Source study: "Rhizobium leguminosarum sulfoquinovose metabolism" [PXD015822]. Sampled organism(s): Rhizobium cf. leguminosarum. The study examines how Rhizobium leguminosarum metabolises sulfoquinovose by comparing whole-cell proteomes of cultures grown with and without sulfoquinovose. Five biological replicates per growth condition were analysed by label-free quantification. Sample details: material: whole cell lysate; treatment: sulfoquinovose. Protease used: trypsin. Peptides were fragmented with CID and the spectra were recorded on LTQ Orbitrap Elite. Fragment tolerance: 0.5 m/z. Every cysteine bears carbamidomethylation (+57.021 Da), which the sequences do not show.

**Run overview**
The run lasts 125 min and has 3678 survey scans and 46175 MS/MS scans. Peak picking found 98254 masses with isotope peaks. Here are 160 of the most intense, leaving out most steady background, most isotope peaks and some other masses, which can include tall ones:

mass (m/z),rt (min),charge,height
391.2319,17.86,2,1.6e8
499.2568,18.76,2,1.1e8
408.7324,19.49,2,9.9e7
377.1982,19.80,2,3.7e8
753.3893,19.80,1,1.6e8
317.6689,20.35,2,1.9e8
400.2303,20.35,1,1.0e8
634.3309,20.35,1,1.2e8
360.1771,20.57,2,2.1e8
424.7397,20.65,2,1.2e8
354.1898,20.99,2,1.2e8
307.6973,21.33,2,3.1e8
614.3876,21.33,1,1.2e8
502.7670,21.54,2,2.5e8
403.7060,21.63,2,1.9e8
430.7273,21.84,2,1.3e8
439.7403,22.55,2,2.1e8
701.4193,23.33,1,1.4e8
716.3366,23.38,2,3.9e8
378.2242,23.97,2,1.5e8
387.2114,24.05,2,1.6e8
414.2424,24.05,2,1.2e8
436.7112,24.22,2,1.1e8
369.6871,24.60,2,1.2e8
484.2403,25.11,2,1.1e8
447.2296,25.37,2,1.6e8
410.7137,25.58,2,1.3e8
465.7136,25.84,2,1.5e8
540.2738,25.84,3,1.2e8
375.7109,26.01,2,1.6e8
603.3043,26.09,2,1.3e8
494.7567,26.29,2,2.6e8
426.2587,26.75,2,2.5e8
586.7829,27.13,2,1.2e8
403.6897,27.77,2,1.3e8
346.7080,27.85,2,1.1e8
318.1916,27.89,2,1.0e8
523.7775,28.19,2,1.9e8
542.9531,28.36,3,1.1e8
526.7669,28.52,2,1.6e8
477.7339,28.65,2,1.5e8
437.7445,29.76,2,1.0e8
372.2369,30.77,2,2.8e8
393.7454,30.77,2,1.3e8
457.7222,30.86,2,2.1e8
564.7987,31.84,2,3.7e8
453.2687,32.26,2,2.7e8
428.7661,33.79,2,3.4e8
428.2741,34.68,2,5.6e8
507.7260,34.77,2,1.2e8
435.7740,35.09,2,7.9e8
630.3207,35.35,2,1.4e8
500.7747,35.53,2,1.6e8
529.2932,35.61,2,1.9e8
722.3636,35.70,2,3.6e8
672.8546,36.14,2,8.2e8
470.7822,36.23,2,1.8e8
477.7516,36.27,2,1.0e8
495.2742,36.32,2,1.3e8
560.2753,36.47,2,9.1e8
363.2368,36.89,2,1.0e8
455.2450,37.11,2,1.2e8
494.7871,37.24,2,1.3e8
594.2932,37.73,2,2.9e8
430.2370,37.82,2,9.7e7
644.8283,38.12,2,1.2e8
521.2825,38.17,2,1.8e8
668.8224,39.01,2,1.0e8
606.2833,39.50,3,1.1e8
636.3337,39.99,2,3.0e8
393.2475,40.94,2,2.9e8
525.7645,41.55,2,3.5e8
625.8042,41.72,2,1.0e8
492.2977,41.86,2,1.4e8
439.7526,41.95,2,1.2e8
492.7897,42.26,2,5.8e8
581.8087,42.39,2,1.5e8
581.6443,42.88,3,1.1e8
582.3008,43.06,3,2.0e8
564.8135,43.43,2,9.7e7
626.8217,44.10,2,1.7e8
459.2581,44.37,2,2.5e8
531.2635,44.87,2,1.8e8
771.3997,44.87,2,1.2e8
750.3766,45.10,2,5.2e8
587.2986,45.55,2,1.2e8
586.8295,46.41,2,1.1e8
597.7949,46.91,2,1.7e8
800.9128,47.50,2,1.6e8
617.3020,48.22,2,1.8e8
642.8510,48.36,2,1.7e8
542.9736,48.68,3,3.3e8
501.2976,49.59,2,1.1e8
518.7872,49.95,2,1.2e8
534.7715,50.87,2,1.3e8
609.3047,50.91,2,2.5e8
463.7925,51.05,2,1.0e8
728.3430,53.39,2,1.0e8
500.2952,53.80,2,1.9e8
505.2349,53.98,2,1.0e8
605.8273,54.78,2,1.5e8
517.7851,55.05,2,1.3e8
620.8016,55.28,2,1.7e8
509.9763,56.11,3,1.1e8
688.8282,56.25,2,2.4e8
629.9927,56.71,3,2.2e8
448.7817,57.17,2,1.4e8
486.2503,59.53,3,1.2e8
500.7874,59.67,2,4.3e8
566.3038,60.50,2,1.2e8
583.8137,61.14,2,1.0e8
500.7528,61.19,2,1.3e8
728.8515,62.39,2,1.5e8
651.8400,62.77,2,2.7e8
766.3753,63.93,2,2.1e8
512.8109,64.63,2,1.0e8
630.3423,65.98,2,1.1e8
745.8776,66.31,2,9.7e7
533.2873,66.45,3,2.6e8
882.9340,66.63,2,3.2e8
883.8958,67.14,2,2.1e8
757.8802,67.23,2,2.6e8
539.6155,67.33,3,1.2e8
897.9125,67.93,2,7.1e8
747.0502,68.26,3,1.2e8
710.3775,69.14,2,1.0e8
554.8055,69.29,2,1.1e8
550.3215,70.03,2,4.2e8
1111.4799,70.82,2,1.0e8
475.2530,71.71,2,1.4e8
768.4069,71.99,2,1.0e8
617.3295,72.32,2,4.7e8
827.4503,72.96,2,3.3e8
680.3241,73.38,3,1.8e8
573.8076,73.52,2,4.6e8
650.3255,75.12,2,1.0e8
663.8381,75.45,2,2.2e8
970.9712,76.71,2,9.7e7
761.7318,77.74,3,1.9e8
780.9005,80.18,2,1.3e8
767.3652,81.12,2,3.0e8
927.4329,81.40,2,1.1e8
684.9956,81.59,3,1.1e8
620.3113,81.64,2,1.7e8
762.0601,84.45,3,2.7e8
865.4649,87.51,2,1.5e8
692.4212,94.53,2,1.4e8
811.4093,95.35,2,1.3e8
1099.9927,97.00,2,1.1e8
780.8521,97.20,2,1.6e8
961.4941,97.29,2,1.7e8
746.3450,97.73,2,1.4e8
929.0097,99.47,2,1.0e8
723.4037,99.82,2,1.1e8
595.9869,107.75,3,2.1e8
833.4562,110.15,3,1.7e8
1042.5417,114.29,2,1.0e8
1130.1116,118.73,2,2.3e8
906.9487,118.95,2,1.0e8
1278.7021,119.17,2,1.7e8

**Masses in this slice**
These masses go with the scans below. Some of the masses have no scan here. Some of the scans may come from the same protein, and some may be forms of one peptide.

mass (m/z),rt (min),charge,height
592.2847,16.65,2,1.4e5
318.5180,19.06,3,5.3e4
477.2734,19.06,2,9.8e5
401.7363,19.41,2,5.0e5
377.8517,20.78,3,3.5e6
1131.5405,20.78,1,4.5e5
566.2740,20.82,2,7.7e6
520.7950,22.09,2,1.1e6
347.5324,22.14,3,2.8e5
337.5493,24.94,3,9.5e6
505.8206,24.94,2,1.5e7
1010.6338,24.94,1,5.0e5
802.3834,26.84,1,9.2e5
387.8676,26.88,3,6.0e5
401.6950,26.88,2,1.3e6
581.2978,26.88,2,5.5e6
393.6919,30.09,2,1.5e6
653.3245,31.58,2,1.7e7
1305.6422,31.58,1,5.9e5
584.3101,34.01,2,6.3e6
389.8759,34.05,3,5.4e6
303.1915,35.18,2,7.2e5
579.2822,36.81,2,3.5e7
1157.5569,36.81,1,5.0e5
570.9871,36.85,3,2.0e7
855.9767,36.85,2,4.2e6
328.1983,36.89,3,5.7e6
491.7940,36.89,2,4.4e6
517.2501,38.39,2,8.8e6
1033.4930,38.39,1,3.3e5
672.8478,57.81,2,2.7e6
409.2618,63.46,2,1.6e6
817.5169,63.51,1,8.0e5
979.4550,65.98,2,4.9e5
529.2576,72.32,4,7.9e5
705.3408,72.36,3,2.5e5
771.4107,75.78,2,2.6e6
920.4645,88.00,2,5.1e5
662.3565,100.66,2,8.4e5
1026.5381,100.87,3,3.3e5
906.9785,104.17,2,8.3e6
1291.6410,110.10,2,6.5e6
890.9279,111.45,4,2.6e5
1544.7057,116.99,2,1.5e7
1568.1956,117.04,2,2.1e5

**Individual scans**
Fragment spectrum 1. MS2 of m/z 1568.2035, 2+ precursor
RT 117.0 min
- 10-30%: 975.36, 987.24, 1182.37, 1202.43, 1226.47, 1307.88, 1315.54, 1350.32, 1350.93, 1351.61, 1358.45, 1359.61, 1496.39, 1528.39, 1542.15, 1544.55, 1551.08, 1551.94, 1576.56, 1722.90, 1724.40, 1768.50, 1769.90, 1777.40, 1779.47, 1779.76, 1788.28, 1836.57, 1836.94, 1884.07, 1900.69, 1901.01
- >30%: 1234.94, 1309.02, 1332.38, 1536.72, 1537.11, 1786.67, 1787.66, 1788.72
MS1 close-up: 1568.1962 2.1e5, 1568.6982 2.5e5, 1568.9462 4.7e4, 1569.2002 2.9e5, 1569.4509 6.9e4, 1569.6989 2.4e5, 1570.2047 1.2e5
Peak annotations: none made
Best match: unidentified

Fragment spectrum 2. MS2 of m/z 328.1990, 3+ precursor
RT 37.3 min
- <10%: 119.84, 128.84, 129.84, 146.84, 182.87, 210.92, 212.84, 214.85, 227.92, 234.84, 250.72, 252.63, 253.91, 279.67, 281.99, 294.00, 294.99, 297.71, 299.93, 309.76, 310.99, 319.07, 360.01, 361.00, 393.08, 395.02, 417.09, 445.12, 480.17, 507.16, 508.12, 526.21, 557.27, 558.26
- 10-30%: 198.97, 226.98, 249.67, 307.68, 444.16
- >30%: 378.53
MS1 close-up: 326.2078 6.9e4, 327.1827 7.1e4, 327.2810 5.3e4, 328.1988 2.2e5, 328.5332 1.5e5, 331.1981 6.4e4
Peak annotations: y6(2+) 378.53 | b2 226.98 | b4 395.02 | a2 198.97
Best match: LLPALYHR
Estimated confidence: 55%

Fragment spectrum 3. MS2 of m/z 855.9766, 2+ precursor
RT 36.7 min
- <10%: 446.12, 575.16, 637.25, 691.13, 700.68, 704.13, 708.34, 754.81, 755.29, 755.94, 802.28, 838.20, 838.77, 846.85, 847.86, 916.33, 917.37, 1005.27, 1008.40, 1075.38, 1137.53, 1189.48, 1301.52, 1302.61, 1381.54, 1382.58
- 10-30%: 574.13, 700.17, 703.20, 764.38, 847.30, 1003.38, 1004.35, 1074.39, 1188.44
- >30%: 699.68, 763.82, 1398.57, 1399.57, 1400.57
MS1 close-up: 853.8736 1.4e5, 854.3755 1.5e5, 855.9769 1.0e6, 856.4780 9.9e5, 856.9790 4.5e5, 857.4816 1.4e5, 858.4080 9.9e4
Peak annotations: y4 446.12 | y5 574.13 | y6 703.20 | y7 802.28 | y8 916.33 | y9 1003.38 | y10 1074.39 | y11 1188.44 | y12 1301.52 | y13 1398.57 | y13(2+) 699.68 | y14(2+) 763.82 | b6 637.25 | b7 708.34 | b10 1008.40 | b11 1137.53 | y13-NH3 1381.54 | y14-H2O(2+) 754.81 | b7-NH3 or y13-H2O(2+) 691.13 | precursor-H2O(2+) 846.85 | y5 M+1 575.16 | y6 M+1 704.13 | y8 M+1 917.37 | y9 M+1 1004.35 | y10 M+1 1075.38 | y11 M+1 1189.48 | y13-NH3 M+1 1382.58 | y13 M+1 1399.57
Best match: ALKPLNASNVEQATVR
Estimated confidence: 99%

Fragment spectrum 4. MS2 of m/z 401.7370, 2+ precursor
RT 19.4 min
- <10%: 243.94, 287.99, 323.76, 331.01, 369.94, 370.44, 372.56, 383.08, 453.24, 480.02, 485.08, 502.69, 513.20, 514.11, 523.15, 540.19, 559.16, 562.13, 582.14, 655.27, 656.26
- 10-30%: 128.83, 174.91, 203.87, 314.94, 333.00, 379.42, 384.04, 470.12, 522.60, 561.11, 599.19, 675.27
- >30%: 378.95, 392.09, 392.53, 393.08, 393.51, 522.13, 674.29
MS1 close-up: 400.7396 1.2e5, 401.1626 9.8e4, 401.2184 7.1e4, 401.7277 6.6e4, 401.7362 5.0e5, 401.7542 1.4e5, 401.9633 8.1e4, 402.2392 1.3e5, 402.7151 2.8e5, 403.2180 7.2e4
Peak annotations: y2 203.87 | y3 333.00 | y5 561.11 | y6 674.29 | b4 470.12 | b5 599.19 | b6 656.26 | y3-H2O 314.94 | b4-NH3 453.24 | b5-NH3 582.14 | precursor-H2O(2+) 392.53 | y5 M+1 562.13 | y6 M+1 675.27
Best match: KLLDEGK
Estimated confidence: 99%

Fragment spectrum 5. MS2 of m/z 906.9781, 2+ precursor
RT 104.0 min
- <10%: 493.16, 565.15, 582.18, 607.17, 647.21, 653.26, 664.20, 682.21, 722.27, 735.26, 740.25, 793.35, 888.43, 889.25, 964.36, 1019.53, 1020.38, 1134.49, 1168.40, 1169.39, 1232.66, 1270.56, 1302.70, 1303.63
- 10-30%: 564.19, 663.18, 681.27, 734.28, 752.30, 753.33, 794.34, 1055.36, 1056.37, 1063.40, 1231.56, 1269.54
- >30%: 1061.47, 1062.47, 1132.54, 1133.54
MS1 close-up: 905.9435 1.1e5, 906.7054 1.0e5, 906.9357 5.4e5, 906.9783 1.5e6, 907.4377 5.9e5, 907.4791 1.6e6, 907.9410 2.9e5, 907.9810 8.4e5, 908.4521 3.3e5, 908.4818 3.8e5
Peak annotations: y6 647.21 | y7 794.34 | y9 964.36 | y10 1061.47 | y11 1132.54 | y12 1231.56 | y13 1302.70 | b5 582.18 | b6 681.27 | b7 752.30 | b10 1019.53 | b4-H2O 493.16 | b5-H2O 564.19 | b6-H2O 663.18 | b7-H2O 734.28 | b9-H2O 888.43 | a6 653.26 | b6 M+1 682.21 | b7-H2O M+1 735.26 | b7 M+1 753.33 | b10 M+1 1020.38 | y10 M+1 1062.47 | y11 M+1 1133.54 | y12 M+1 1232.66 | y13 M+1 1303.63
Best match: SFYLAVAPGIFGDISQK
Estimated confidence: 90%

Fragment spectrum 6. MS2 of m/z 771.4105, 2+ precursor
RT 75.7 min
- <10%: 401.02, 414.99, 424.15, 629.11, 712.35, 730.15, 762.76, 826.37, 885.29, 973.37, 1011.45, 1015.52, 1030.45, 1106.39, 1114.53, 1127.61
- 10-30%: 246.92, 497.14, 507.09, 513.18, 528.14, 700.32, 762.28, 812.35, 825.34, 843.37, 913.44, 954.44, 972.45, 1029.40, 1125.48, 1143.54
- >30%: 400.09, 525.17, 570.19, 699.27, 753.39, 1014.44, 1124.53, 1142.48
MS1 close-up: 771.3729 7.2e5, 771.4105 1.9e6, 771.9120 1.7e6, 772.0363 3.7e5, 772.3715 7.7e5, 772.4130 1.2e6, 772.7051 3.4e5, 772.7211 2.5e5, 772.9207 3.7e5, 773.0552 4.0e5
Peak annotations: y3 400.09 | y4 513.18 | y5 570.19 | y6 699.27 | y7 812.35 | y8 913.44 | y9 1014.44 | y10 1127.61 | b4 414.99 | b5 528.14 | b6 629.11 | b7 730.15 | b8 843.37 | b9 972.45 | b10 1029.40 | b11 1142.48 | b8-H2O 825.34 | b9-H2O 954.44 | b10-H2O 1011.45 | b11-H2O 1124.53 | a11 1114.53 | precursor-H2O(2+) 762.28 | y3 M+1 401.02 | y6 M+1 700.32 | b9 M+1 973.37 | y9 M+1 1015.52 | b10 M+1 1030.45 | b11-H2O M+1 1125.48 | b11 M+1 1143.54
Best match: ADIDITTIEGLPQR
Estimated confidence: 99%

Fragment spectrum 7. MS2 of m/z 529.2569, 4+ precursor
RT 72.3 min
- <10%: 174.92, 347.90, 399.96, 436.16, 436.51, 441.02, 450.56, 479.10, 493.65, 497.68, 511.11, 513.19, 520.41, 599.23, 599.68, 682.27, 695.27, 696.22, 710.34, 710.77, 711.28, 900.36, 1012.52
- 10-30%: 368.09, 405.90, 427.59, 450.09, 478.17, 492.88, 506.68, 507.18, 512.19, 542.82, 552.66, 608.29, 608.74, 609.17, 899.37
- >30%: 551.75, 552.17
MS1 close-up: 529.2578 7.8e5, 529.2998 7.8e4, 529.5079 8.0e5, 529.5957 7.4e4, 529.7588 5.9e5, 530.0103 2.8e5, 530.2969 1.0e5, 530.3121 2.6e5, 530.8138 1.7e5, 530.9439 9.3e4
Peak annotations: y7(2+) 427.59 | y8(2+) 478.17 | y9(2+) 551.75 | y10(2+) 608.29 | y10(3+) 405.90 | y12(2+) 710.34 | b6 695.27 | b8 899.37 | b8(2+) 450.09 | b9 1012.52 | b9(2+) 506.68 | y9-H2O(2+) 542.82 | b9-H2O(2+) 497.68 | b8 M+1 900.36
Best match: IDHSLEGFLFTCGPDHIR
Estimated confidence: 99%

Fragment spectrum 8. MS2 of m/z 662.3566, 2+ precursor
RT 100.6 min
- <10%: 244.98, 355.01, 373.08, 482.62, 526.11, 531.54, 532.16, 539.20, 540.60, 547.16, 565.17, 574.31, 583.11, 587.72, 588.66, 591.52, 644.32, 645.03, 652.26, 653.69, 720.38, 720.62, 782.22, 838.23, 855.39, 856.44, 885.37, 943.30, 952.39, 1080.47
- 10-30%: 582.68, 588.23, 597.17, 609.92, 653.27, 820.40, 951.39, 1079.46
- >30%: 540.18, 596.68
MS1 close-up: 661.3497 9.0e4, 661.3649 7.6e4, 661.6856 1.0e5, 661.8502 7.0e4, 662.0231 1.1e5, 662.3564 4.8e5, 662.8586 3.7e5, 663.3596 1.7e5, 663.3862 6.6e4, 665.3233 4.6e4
Peak annotations: y2 244.98 | y3 373.08 | b5 588.23 | b7 838.23 | b8 951.39 | b9 1079.46 | b9(2+) 540.18 | b10(2+) 596.68 | b7-H2O 820.40 | precursor-H2O(2+) 653.27 | b8 M+1 952.39 | b9 M+1 1080.47
Best match: DMVQNHILQLL
Estimated confidence: 99%

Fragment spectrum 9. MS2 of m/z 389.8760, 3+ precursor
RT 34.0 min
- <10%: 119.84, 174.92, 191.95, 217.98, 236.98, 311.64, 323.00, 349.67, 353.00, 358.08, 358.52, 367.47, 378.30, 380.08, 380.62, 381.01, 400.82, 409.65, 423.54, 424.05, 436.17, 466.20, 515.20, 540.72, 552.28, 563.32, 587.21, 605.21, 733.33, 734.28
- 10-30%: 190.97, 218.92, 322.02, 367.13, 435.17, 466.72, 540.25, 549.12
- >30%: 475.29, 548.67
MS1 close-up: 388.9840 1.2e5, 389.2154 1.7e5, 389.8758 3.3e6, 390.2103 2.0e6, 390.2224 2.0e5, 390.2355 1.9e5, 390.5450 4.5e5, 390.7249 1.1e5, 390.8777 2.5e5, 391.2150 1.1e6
Peak annotations: y1 174.92 | y2 322.02 | y3 435.17 | y4 563.32 | y7(2+) 475.29 | y8(2+) 548.67 | b2 218.92 | b5 605.21 | b6 733.33 | b6(2+) 367.13 | b5-H2O 587.21 | a2 190.97 | y7-NH3(2+) or y7-H2O(2+) 466.72 | y8-NH3(2+) or y8-H2O(2+) 540.25 | imm(F) 119.84 | y3 M+1 436.17 | b6 M+1 734.28
Best match: AFKEEQIFR
Estimated confidence: 99%

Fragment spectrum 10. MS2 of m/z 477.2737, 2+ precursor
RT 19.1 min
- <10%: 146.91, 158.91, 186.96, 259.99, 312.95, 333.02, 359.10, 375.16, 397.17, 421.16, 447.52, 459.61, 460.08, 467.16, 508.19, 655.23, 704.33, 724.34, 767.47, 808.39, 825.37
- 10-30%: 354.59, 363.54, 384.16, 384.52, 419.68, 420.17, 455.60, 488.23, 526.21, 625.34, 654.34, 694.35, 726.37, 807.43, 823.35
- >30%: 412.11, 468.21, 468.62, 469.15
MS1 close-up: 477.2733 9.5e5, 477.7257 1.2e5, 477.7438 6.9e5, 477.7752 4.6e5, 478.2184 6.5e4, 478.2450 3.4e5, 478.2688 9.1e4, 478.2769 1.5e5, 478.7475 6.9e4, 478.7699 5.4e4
Peak annotations: y1 146.91 | y2 259.99 | y3 397.17 | y4 526.21 | y5 654.34 | y6 767.47 | y6(2+) 384.16 | y7(2+) 419.68 | b2 186.96 | b6 694.35 | b7 807.43 | y4-H2O 508.19 | a2 158.91 | precursor-H2O(2+) 468.62 | y5 M+1 655.23 | b7 M+1 808.39
Best match: DALKEHLK
Estimated confidence: 99%

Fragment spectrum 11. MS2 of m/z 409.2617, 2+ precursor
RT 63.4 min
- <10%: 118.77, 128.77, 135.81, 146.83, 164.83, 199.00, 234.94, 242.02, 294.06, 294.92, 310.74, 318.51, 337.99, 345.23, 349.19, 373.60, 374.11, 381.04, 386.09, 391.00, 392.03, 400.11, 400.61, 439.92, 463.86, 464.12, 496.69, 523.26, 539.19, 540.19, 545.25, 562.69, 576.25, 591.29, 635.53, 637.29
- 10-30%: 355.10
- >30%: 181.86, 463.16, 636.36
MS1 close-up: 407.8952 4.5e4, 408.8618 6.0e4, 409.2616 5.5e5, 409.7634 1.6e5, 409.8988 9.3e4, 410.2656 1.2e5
Peak annotations: y1 181.86 | y2 294.92 | y4 463.16 | y5 576.25 | b2 242.02 | b3 355.10 | b5 523.26 | b6 636.36 | precursor-H2O(2+) 400.11 | b6 M+1 637.29
Best match: KLLPALY
Estimated confidence: 95%

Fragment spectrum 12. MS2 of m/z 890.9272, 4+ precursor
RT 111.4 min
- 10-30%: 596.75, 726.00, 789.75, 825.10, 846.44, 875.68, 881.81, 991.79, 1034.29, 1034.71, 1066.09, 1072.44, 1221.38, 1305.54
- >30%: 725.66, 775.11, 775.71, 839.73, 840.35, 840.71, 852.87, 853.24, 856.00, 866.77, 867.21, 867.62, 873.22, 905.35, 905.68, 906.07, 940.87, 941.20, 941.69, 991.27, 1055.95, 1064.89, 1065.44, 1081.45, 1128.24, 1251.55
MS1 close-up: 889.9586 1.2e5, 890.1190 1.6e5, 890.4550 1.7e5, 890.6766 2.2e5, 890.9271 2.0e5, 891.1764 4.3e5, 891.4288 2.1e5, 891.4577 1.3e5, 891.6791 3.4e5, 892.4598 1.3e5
Peak annotations: y7 846.44 | y13(2+) 726.00 | y15(2+) 839.73 | y16(2+) 905.35 | y17(2+) 940.87 | y18(2+) 991.27 | y20(2+) 1128.24 | y28(3+) 1072.44 | b10(2+) 596.75 | b14(2+) 840.71 | b18(2+) 1055.95
Best match: DMVQNHILQLLCLTAMEVPSSMDSEAVRDEK via the M+1 peak
Estimated confidence: 90%

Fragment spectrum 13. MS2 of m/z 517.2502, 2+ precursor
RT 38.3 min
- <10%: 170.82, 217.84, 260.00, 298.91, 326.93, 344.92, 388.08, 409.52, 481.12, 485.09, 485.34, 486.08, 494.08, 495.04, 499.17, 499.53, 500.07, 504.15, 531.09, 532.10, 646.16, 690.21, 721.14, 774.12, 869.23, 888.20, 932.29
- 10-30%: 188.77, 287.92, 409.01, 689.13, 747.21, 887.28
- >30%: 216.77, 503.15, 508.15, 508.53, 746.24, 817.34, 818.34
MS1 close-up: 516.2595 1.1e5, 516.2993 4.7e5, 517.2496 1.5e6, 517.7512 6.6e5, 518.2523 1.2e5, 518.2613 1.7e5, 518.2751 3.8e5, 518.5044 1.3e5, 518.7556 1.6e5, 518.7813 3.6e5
Peak annotations: y3 388.08 | y4 503.15 | y5 689.13 | y6 746.24 | y7 817.34 | y7(2+) 409.01 | y8 932.29 | b2 216.77 | b3 287.92 | b4 344.92 | b5 531.09 | b6 646.16 | b7 774.12 | b8 887.28 | y4-H2O 485.09 | y4-NH3 486.08 | b4-H2O 326.93 | b8-H2O 869.23 | precursor-H2O(2+) 508.15 | y4 M+1 504.15 | b5 M+1 532.10 | y5 M+1 690.21 | y6 M+1 747.21 | y7 M+1 818.34 | b8 M+1 888.20
Best match: TDAGWDQLK
Estimated confidence: 99%

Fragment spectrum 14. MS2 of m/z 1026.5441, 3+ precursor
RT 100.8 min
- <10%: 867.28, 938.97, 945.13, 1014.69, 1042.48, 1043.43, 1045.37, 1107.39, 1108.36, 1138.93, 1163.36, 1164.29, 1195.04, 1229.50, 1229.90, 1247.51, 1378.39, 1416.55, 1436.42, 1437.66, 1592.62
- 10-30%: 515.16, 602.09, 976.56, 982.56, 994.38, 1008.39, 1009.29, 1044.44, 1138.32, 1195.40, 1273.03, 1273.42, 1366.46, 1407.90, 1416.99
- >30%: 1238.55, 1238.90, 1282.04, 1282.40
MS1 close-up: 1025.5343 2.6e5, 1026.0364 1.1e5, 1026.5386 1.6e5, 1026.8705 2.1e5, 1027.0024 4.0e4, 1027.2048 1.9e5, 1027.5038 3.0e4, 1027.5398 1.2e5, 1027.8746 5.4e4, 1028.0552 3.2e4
Peak annotations: none made
Best match: unknown

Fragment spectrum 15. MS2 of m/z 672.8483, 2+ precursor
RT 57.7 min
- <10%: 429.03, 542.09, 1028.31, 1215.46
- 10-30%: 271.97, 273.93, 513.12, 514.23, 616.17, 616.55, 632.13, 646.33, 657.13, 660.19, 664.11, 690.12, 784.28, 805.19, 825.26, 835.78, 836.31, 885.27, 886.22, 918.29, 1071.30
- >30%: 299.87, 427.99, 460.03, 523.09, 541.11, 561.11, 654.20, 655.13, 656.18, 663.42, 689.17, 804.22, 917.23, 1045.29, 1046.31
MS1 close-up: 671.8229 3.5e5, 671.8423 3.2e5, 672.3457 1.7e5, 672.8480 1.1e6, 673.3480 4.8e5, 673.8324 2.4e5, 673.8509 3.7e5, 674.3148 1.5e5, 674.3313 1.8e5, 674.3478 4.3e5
Peak annotations: y2 273.93 | y4 460.03 | y5 561.11 | y6 632.13 | y7 689.17 | y8 804.22 | y9 917.23 | y10 1045.29 | y11(2+) 616.17 | b2 299.87 | b3 427.99 | b4 541.11 | b7 784.28 | b8 885.27 | b10 1071.30 | y10-NH3 1028.31 | y10-H2O(2+) 514.23 | a2 271.97 | a4 513.12 | b4-H2O or y10(2+) 523.09 | precursor-H2O(2+) 663.42 | b3 M+1 429.03 | b4 M+1 542.09 | y7 M+1 690.12 | y8 M+1 805.19 | y9 M+1 918.29 | y10 M+1 1046.31
Best match: LWQIDGATGEVR
Estimated confidence: 99%

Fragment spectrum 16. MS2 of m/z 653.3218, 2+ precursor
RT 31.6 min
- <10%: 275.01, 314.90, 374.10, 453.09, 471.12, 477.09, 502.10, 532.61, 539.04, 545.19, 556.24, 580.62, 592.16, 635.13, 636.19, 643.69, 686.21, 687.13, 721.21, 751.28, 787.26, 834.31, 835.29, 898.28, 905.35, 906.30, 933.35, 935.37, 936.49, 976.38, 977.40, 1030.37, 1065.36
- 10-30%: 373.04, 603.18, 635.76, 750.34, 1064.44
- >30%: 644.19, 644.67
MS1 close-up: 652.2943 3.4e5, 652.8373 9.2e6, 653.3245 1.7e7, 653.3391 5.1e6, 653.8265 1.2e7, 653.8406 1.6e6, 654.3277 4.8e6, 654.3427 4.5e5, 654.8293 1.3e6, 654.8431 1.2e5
Peak annotations: y3 373.04 | y4 502.10 | y5 603.18 | y6 750.34 | y8 935.37 | y9 1064.44 | y9(2+) 532.61 | b5 556.24 | b8 933.35 | b9 1030.37 | b6-NH3 686.21 | b7-NH3 787.26 | a8 905.35 | precursor-H2O(2+) 644.19 | y3 M+1 374.10 | b6-NH3 M+1 687.13 | y6 M+1 751.28 | y8 M+1 936.49 | y9 M+1 1065.36
Best match: QIEGQFTEPTR
Estimated confidence: 99%

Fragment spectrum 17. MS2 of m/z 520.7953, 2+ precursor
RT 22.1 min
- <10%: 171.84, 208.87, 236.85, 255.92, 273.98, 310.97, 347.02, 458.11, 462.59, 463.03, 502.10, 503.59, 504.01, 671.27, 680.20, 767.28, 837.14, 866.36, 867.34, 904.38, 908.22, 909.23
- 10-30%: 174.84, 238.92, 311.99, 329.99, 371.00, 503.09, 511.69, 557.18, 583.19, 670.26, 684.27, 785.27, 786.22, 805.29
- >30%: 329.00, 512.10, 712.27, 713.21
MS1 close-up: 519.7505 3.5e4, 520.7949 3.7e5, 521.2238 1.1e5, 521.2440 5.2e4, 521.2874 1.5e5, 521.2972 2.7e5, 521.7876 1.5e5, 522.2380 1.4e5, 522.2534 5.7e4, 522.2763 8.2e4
Peak annotations: y1 174.84 | y3 329.00 | y4 458.11 | y5 557.18 | y6 670.26 | y7 785.27 | b2 255.92 | b3 371.00 | b5 583.19 | b6 712.27 | b8 866.36 | y3-H2O 310.97 | y3-NH3 311.99 | y7-H2O 767.28 | b2-NH3 238.92 | a6 684.27 | precursor-H2O(2+) 512.10 | y6 M+1 671.27 | b6 M+1 713.21 | y7 M+1 786.22
Best match: VRDIVEPGR
Estimated confidence: 99%

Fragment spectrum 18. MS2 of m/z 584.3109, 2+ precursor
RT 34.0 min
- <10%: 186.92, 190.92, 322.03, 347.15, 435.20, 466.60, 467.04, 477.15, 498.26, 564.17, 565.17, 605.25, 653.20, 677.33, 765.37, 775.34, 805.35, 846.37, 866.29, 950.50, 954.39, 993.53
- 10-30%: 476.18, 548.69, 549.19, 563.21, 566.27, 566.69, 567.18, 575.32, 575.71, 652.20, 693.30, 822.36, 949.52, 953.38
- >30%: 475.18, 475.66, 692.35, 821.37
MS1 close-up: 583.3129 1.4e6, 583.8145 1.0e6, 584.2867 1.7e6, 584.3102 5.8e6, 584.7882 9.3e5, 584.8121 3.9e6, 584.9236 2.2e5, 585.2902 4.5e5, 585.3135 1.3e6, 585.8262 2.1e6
The same neutral mass as scan 9, at another charge and at about the same time. Shared peaks include that scan's b5, y2, y3, y4, y7(2+) and y8(2+).
Peak annotations: y2 322.03 | y3 435.20 | y4 563.21 | y5 692.35 | y6 821.37 | y7 949.52 | y7(2+) 475.18 | y8(2+) 548.69 | b3 347.15 | b5 605.25 | b7 846.37 | b8 993.53 | precursor-H2O(2+) 575.32 | y4 M+1 564.17 | y5 M+1 693.30 | y6 M+1 822.36 | y7 M+1 950.50
Best match: AFKEEQIFR
Estimated confidence: 99%

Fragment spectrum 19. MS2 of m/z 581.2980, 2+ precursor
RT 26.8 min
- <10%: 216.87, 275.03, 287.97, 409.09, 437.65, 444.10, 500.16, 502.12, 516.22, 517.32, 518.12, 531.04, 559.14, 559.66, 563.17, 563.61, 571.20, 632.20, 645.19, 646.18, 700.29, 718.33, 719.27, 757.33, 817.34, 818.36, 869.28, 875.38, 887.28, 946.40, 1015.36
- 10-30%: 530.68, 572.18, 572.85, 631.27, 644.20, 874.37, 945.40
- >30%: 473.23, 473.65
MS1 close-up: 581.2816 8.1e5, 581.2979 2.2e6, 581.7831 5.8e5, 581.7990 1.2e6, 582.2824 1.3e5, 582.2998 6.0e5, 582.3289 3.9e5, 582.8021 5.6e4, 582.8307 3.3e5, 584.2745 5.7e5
Compared with scan 13, this peptide measures about 128.10 Da heavier. The peaks in common include that scan's b2, b3, b5, b6 and b8. Moved by the same mass: that scan's y3 to 516.22 (y4 here), y4 to 631.27 (y5 here), y5 to 817.34 (y6 here), y6 to 874.37 (y7 here), y7 to 945.40 (y8 here).
Peak annotations: y2 275.03 | y4 516.22 | y5 631.27 | y6 817.34 | y6(2+) 409.09 | y7 874.37 | y7(2+) 437.65 | y8 945.40 | y8(2+) 473.23 | y9(2+) 530.68 | b2 216.87 | b3 287.97 | b5 531.04 | b6 646.18 | b8 887.28 | b9 1015.36 | b8-H2O 869.28 | precursor-H2O(2+) 572.18 | y4 M+1 517.32 | y5 M+1 632.20 | y6 M+1 818.36 | y7 M+1 875.38 | y8 M+1 946.40
Best match: TDAGWDQLKK
Estimated confidence: 99%

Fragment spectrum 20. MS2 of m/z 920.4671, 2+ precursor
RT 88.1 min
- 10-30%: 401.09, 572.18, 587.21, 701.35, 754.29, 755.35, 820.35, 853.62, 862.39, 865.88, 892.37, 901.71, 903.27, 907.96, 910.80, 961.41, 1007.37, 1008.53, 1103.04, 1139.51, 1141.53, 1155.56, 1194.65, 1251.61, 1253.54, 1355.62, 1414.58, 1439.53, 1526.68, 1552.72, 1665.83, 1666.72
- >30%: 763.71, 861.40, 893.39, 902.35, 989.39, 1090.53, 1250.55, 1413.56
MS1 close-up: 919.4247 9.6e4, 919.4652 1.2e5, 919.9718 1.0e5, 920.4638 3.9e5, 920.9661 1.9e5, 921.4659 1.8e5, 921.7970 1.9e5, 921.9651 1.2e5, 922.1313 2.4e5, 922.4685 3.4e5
Peak annotations: y4 587.21 | y5 701.35 | y6 861.40 | y7 989.39 | y8 1090.53 | y9 1250.55 | y10 1413.56 | y11 1526.68 | y11(2+) 763.71 | y12(2+) 820.35 | b9 1139.51 | b10 1253.54 | b11 1439.53 | b12 1552.72 | b13 1665.83 | b5-H2O 572.18 | b8-H2O 961.41 | y6 M+1 862.39 | y9 M+1 1251.61 | y10 M+1 1414.58 | b13 M+1 1666.72
Best match: VTILYCTQCNWLLR
Estimated confidence: 99%

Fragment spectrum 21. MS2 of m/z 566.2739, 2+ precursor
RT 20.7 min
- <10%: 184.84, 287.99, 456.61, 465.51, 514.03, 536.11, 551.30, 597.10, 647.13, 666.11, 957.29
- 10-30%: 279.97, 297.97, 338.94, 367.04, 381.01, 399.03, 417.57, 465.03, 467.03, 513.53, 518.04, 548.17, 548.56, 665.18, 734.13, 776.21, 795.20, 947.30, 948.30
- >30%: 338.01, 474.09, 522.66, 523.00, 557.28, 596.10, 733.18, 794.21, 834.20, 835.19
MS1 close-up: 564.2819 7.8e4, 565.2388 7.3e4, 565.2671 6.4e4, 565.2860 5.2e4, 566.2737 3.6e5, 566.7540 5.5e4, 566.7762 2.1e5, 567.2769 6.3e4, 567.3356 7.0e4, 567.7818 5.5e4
Peak annotations: y2 338.01 | y3 467.03 | y4 596.10 | y5 733.18 | y5(2+) 367.04 | y6 834.20 | y6(2+) 417.57 | y7 947.30 | y7(2+) 474.09 | y8(2+) 522.66 | b2 184.84 | b3 297.97 | b4 399.03 | b5 536.11 | b6 665.18 | b7 794.21 | b8 957.29 | y7-H2O(2+) 465.03 | b3-H2O 279.97 | b4-H2O 381.01 | b5-H2O 518.04 | b6-H2O 647.13 | b7-H2O 776.21 | precursor-H2O(2+) 557.28 | y4 M+1 597.10 | b6 M+1 666.11 | y5 M+1 734.13 | b7 M+1 795.20 | y6 M+1 835.19 | y7 M+1 948.30
Best match: SPLTHEEYR
Estimated confidence: 99%

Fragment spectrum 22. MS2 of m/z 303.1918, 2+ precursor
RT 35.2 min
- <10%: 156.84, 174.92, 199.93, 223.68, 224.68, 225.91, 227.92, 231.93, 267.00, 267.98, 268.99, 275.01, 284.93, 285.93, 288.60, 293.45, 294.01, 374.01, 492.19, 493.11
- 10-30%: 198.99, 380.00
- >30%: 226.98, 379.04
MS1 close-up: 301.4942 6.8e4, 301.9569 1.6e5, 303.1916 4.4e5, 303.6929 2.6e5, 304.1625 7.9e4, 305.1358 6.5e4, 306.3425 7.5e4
Peak annotations: none made
Best match: unassigned

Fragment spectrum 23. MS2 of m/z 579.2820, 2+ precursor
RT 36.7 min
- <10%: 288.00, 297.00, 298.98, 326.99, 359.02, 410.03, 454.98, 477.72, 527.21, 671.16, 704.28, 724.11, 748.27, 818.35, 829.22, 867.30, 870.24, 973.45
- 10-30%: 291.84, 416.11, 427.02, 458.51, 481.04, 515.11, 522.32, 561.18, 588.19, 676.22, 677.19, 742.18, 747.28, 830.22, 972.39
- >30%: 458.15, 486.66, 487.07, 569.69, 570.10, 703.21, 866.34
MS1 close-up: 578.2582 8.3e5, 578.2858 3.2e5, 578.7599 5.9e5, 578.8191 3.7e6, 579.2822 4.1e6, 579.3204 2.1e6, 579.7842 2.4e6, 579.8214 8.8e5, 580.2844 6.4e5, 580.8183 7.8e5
Peak annotations: y2 288.00 | y3 359.02 | y4 416.11 | y5 487.07 | y6 588.19 | y7 703.21 | y8 866.34 | y9(2+) 515.11 | b4 454.98 | b6 671.16 | b7 742.18 | b9 870.24 | b7-H2O 724.11 | a4 427.02 | y7 M+1 704.28 | y8 M+1 867.30
Best match: AGYYDTAGALR
Estimated confidence: 99%

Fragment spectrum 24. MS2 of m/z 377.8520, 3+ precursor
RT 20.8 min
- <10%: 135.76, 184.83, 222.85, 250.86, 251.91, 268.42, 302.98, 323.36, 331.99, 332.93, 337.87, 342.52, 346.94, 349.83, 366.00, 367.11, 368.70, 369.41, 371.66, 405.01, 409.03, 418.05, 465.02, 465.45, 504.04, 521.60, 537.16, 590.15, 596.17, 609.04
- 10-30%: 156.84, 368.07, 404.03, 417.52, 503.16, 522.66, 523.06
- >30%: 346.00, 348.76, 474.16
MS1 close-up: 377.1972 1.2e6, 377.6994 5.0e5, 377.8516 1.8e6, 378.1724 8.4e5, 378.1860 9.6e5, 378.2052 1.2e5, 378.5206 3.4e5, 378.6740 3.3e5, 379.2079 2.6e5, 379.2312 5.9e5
Same neutral mass as scan 21, at another charge and at about the same time. The peaks in common include scan 21's y4, y5(2+), y6(2+), y7(2+) and y8(2+).
Peak annotations: y4 596.17 | y5(2+) 367.11 | y6(2+) 417.52 | y7(2+) 474.16 | y8(2+) 522.66 | y8(3+) 348.76
Best match: SPLTHEEYR
Estimated confidence: 99%

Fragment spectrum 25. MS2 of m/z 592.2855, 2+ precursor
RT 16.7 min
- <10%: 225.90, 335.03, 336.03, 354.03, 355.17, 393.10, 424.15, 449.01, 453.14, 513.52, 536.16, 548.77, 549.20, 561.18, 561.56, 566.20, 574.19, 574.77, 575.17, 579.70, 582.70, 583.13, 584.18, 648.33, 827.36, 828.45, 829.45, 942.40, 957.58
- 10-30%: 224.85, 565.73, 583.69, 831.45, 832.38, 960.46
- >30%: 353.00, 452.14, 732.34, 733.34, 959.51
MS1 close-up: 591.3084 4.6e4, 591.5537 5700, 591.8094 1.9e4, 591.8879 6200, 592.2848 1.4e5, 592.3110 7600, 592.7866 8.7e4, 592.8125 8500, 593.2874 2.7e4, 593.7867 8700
Peak annotations: y3 449.01 | y4 536.16 | y6 732.34 | y7 831.45 | y8 959.51 | y9(2+) 548.77 | b2 224.85 | b3 353.00 | b4 452.14 | b5 549.20 | b6 648.33 | y8-NH3 942.40 | a4 424.15 | precursor-H2O(2+) 583.13 | b3 M+1 354.03 | b4 M+1 453.14 | y6 M+1 733.34 | y8 M+1 960.46
Best match: SHQVPVSNCR
Estimated confidence: 99%

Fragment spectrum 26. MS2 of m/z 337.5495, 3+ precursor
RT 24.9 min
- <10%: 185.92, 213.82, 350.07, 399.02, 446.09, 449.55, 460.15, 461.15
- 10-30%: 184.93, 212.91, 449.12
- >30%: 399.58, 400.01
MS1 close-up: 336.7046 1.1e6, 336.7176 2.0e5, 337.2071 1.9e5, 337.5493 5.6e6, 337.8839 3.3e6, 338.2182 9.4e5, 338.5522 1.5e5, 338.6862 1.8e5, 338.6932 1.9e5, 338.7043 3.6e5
Peak annotations: y7(2+) 399.58 | y8(2+) 449.12
Best match: IVVEKPIGR
Estimated confidence: 90%

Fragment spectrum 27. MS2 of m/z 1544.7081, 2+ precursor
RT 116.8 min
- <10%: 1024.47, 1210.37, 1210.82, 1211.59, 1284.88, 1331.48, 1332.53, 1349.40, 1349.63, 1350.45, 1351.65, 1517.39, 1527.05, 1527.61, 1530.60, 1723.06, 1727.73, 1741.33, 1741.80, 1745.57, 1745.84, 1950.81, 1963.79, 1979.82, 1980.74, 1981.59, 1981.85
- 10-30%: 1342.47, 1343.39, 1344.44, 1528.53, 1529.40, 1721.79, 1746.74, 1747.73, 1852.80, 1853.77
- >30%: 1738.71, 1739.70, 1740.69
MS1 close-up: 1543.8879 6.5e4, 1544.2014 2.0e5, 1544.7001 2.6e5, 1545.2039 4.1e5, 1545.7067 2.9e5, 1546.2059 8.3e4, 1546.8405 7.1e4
Peak annotations: none made
Best match: unassigned

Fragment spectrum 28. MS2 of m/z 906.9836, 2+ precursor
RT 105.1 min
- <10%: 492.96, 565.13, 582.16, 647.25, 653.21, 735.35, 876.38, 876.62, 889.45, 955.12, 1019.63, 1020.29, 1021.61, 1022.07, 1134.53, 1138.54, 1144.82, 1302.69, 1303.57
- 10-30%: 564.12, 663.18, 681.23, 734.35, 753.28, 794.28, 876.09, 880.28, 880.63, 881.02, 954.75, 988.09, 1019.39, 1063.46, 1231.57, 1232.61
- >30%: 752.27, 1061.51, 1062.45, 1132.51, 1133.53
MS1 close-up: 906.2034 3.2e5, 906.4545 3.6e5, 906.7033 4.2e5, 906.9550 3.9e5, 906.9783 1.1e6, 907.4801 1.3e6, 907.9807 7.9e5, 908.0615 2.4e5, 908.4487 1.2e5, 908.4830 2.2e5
The same precursor as scan 5. Recurring here: that scan's b7, b10, y6, y7, y10, y11, y12 and y13.
Peak annotations: y6 647.25 | y7 794.28 | y10 1061.51 | y11 1132.51 | y12 1231.57 | y13 1302.69 | b5 582.16 | b6 681.23 | b7 752.27 | b10 1019.39 | y8-H2O 889.45 | b5-H2O 564.12 | b6-H2O 663.18 | b7-H2O 734.35 | a6 653.21 | a11 1138.54 | b7-H2O M+1 735.35 | b7 M+1 753.28 | y10 M+1 1062.45 | y11 M+1 1133.53 | y12 M+1 1232.61 | y13 M+1 1303.57
Best match: SFYLAVAPGIFGDISQK
Estimated confidence: 90%

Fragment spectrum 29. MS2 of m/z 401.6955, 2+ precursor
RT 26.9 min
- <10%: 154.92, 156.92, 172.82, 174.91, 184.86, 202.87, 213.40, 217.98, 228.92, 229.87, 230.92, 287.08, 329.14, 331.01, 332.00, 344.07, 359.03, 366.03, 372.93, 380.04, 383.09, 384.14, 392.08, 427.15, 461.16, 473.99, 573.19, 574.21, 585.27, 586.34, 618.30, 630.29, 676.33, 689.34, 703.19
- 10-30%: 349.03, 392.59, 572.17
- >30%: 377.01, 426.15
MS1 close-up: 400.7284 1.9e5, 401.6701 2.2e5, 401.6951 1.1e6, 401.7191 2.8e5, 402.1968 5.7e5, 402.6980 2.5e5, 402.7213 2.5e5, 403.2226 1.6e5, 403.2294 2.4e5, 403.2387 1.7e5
Peak annotations: y1 174.91 | y3 329.14 | y4 426.15 | y6 630.29 | y7(2+) 344.07 | b2 172.82 | b3 229.87 | b4 377.01 | b2-H2O 154.92 | b4-H2O 359.03 | a4 349.03 | precursor-H2O(2+) 392.59 | y4 M+1 427.15
Best match: DGGFPGPR
Estimated confidence: 99%

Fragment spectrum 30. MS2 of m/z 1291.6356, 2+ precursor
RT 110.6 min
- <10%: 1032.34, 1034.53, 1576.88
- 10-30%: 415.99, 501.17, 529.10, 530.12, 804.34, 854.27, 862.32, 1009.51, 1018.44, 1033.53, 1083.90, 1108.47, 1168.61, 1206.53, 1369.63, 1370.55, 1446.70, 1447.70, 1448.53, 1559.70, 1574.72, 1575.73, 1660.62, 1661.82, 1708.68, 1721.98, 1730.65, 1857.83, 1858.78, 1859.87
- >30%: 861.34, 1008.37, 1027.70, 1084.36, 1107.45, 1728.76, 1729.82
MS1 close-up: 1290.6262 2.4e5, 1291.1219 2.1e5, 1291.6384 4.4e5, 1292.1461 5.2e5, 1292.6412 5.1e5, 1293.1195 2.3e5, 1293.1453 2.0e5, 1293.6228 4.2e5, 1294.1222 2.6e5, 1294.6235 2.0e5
Peak annotations: y8 804.34 | y9 861.34 | y10 1008.37 | y11 1107.45 | y12 1206.53 | y13 1369.63 | y16 1728.76 | y17 1857.83 | y19(2+) 1027.70 | y20(2+) 1084.36 | b4 415.99 | b5 529.10 | b8 854.27 | b14 1574.72 | y19-H2O(2+) 1018.44 | a5 501.17 | y9 M+1 862.32 | y10 M+1 1009.51 | y11 M+1 1108.47 | y13 M+1 1370.55 | y16 M+1 1729.82 | y17 M+1 1858.78
Best match: SSQIIPVEPFDYVVFGGSGDLAER
Estimated confidence: 90%

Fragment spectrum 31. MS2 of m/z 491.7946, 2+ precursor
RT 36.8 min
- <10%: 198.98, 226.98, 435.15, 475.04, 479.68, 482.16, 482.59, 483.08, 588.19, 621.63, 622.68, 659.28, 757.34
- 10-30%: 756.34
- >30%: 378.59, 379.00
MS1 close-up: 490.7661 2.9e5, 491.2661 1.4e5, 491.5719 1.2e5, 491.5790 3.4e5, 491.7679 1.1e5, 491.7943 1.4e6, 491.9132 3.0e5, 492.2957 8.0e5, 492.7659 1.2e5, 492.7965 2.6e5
Peak annotations: y3 475.04 | y4 588.19 | y5 659.28 | y6 756.34 | y6(2+) 378.59 | b2 226.98 | a2 198.98 | precursor-H2O(2+) 482.59 | y6 M+1 757.34
Best match: LLPALYHR
Estimated confidence: 99%

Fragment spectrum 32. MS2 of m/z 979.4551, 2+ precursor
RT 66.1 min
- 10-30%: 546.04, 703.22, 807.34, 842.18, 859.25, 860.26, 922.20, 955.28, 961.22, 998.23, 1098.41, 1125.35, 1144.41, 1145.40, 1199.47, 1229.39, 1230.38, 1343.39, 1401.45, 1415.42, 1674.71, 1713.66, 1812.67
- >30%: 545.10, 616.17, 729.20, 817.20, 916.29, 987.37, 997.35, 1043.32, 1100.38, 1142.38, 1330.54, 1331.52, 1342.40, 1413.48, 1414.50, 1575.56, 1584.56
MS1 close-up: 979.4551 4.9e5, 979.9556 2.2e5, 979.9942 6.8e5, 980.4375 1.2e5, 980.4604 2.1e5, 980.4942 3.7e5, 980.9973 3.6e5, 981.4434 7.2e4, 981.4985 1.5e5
Peak annotations: y5 545.10 | y6 616.17 | y7 729.20 | y8 860.26 | y9 997.35 | y10 1144.41 | y12 1330.54 | y13 1401.45 | y16 1713.66 | y17(2+) 922.20 | b9 961.22 | b10 1098.41 | b11 1229.39 | b12 1342.40 | b13 1413.48 | y8-H2O 842.18 | y5 M+1 546.04 | y9 M+1 998.23 | y10 M+1 1145.40 | b11 M+1 1230.38 | y12 M+1 1331.52 | b12 M+1 1343.39 | b13 M+1 1414.50
Best match: DELQAAGEFHMLAPGESR
Estimated confidence: 99%

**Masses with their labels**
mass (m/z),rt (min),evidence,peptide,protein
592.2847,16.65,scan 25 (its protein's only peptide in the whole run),SHQVPVSNCR,Probable phosphoketolase (A0A154I834) (rests on one peptide)
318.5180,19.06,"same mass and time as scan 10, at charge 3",DALKEHLK,zwf
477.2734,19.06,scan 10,DALKEHLK,zwf
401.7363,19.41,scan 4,KLLDEGK,zwf
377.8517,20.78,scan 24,SPLTHEEYR,zwf
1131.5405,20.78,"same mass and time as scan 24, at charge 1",SPLTHEEYR,zwf
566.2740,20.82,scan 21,SPLTHEEYR,zwf
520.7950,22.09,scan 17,VRDIVEPGR,SelT/SelW/SelH family protein (A0A179BS65)
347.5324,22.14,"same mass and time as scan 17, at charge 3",VRDIVEPGR,SelT/SelW/SelH family protein (A0A179BS65)
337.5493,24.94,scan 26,IVVEKPIGR,zwf
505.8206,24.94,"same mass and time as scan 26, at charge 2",IVVEKPIGR,zwf
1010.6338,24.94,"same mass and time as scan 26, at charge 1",IVVEKPIGR,zwf
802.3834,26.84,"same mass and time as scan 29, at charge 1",DGGFPGPR,SelT/SelW/SelH family protein (A0A179BS65)
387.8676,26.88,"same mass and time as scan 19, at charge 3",TDAGWDQLKK,zwf
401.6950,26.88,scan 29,DGGFPGPR,SelT/SelW/SelH family protein (A0A179BS65)
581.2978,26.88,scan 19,TDAGWDQLKK,zwf
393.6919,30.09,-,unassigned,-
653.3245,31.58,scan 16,QIEGQFTEPTR,zwf
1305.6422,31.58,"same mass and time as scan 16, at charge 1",QIEGQFTEPTR,zwf
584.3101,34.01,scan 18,AFKEEQIFR,zwf
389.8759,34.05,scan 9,AFKEEQIFR,zwf
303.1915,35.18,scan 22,unassigned,-
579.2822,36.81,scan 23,AGYYDTAGALR,zwf
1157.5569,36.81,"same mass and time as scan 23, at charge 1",AGYYDTAGALR,zwf
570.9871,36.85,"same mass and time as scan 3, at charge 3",ALKPLNASNVEQATVR,zwf
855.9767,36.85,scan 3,ALKPLNASNVEQATVR,zwf
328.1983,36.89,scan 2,LLPALYHR (uncertain),"zwf, if the peptide is right"
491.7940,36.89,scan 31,LLPALYHR,zwf
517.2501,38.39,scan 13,TDAGWDQLK,zwf
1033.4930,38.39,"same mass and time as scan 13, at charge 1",TDAGWDQLK,zwf
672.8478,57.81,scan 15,LWQIDGATGEVR,a variant or close relative of DUF4432 family protein (A0A7Y2R5V9)
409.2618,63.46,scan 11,KLLPALY,zwf
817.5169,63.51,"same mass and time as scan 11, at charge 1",KLLPALY,zwf
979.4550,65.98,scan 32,DELQAAGEFHMLAPGESR,DUF4432 family protein (A0A7Y2R5V9)
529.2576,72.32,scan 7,IDHSLEGFLFTCGPDHIR,DUF4432 family protein (A0A7Y2R5V9)
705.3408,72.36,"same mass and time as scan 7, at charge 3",IDHSLEGFLFTCGPDHIR,DUF4432 family protein (A0A7Y2R5V9)
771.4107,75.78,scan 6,ADIDITTIEGLPQR,DUF4432 family protein (A0A7Y2R5V9)
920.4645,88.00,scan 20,VTILYCTQCNWLLR,SelT/SelW/SelH family protein (A0A179BS65)
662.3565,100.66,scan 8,DMVQNHILQLL,zwf
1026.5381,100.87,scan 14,unassigned,-
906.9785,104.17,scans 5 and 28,SFYLAVAPGIFGDISQK,zwf
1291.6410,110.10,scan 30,SSQIIPVEPFDYVVFGGSGDLAER,zwf
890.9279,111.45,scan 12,DMVQNHILQLLCLTAMEVPSSMDSEAVRDEK via the M+1 peak,zwf
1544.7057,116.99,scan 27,unassigned,-
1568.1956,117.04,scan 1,unassigned,-

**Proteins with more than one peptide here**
- Scans 3, 4, 5, 8, 9, 10, 11, 12, 13, 16, 18, 19, 21, 23, 24, 26, 28, 30 and 31: 16 peptides of Glucose-6-phosphate 1-dehydrogenase (zwf, A0A7Y2R5Q6, Rhizobium laguerreae). These scans cover residues 2-45, 52-60, 65-72, 97-112, 117-133, 146-154, 169-177, 226-267 and 273-288 of its 491 residues. Scan 2 may belong here too.
- Scans 6, 7, 15 and 32: 4 peptides of DUF4432 family protein (HLI17_16385, A0A7Y2R5V9, Rhizobium laguerreae) or of its close relatives.
- Scans 17, 20 and 29: 3 peptides of SelT/SelW/SelH family protein (A4U53_20885, A0A179BS65, Rhizobium leguminosarum). These scans cover residues 7-20, 64-71 and 77-85 of its 97 residues.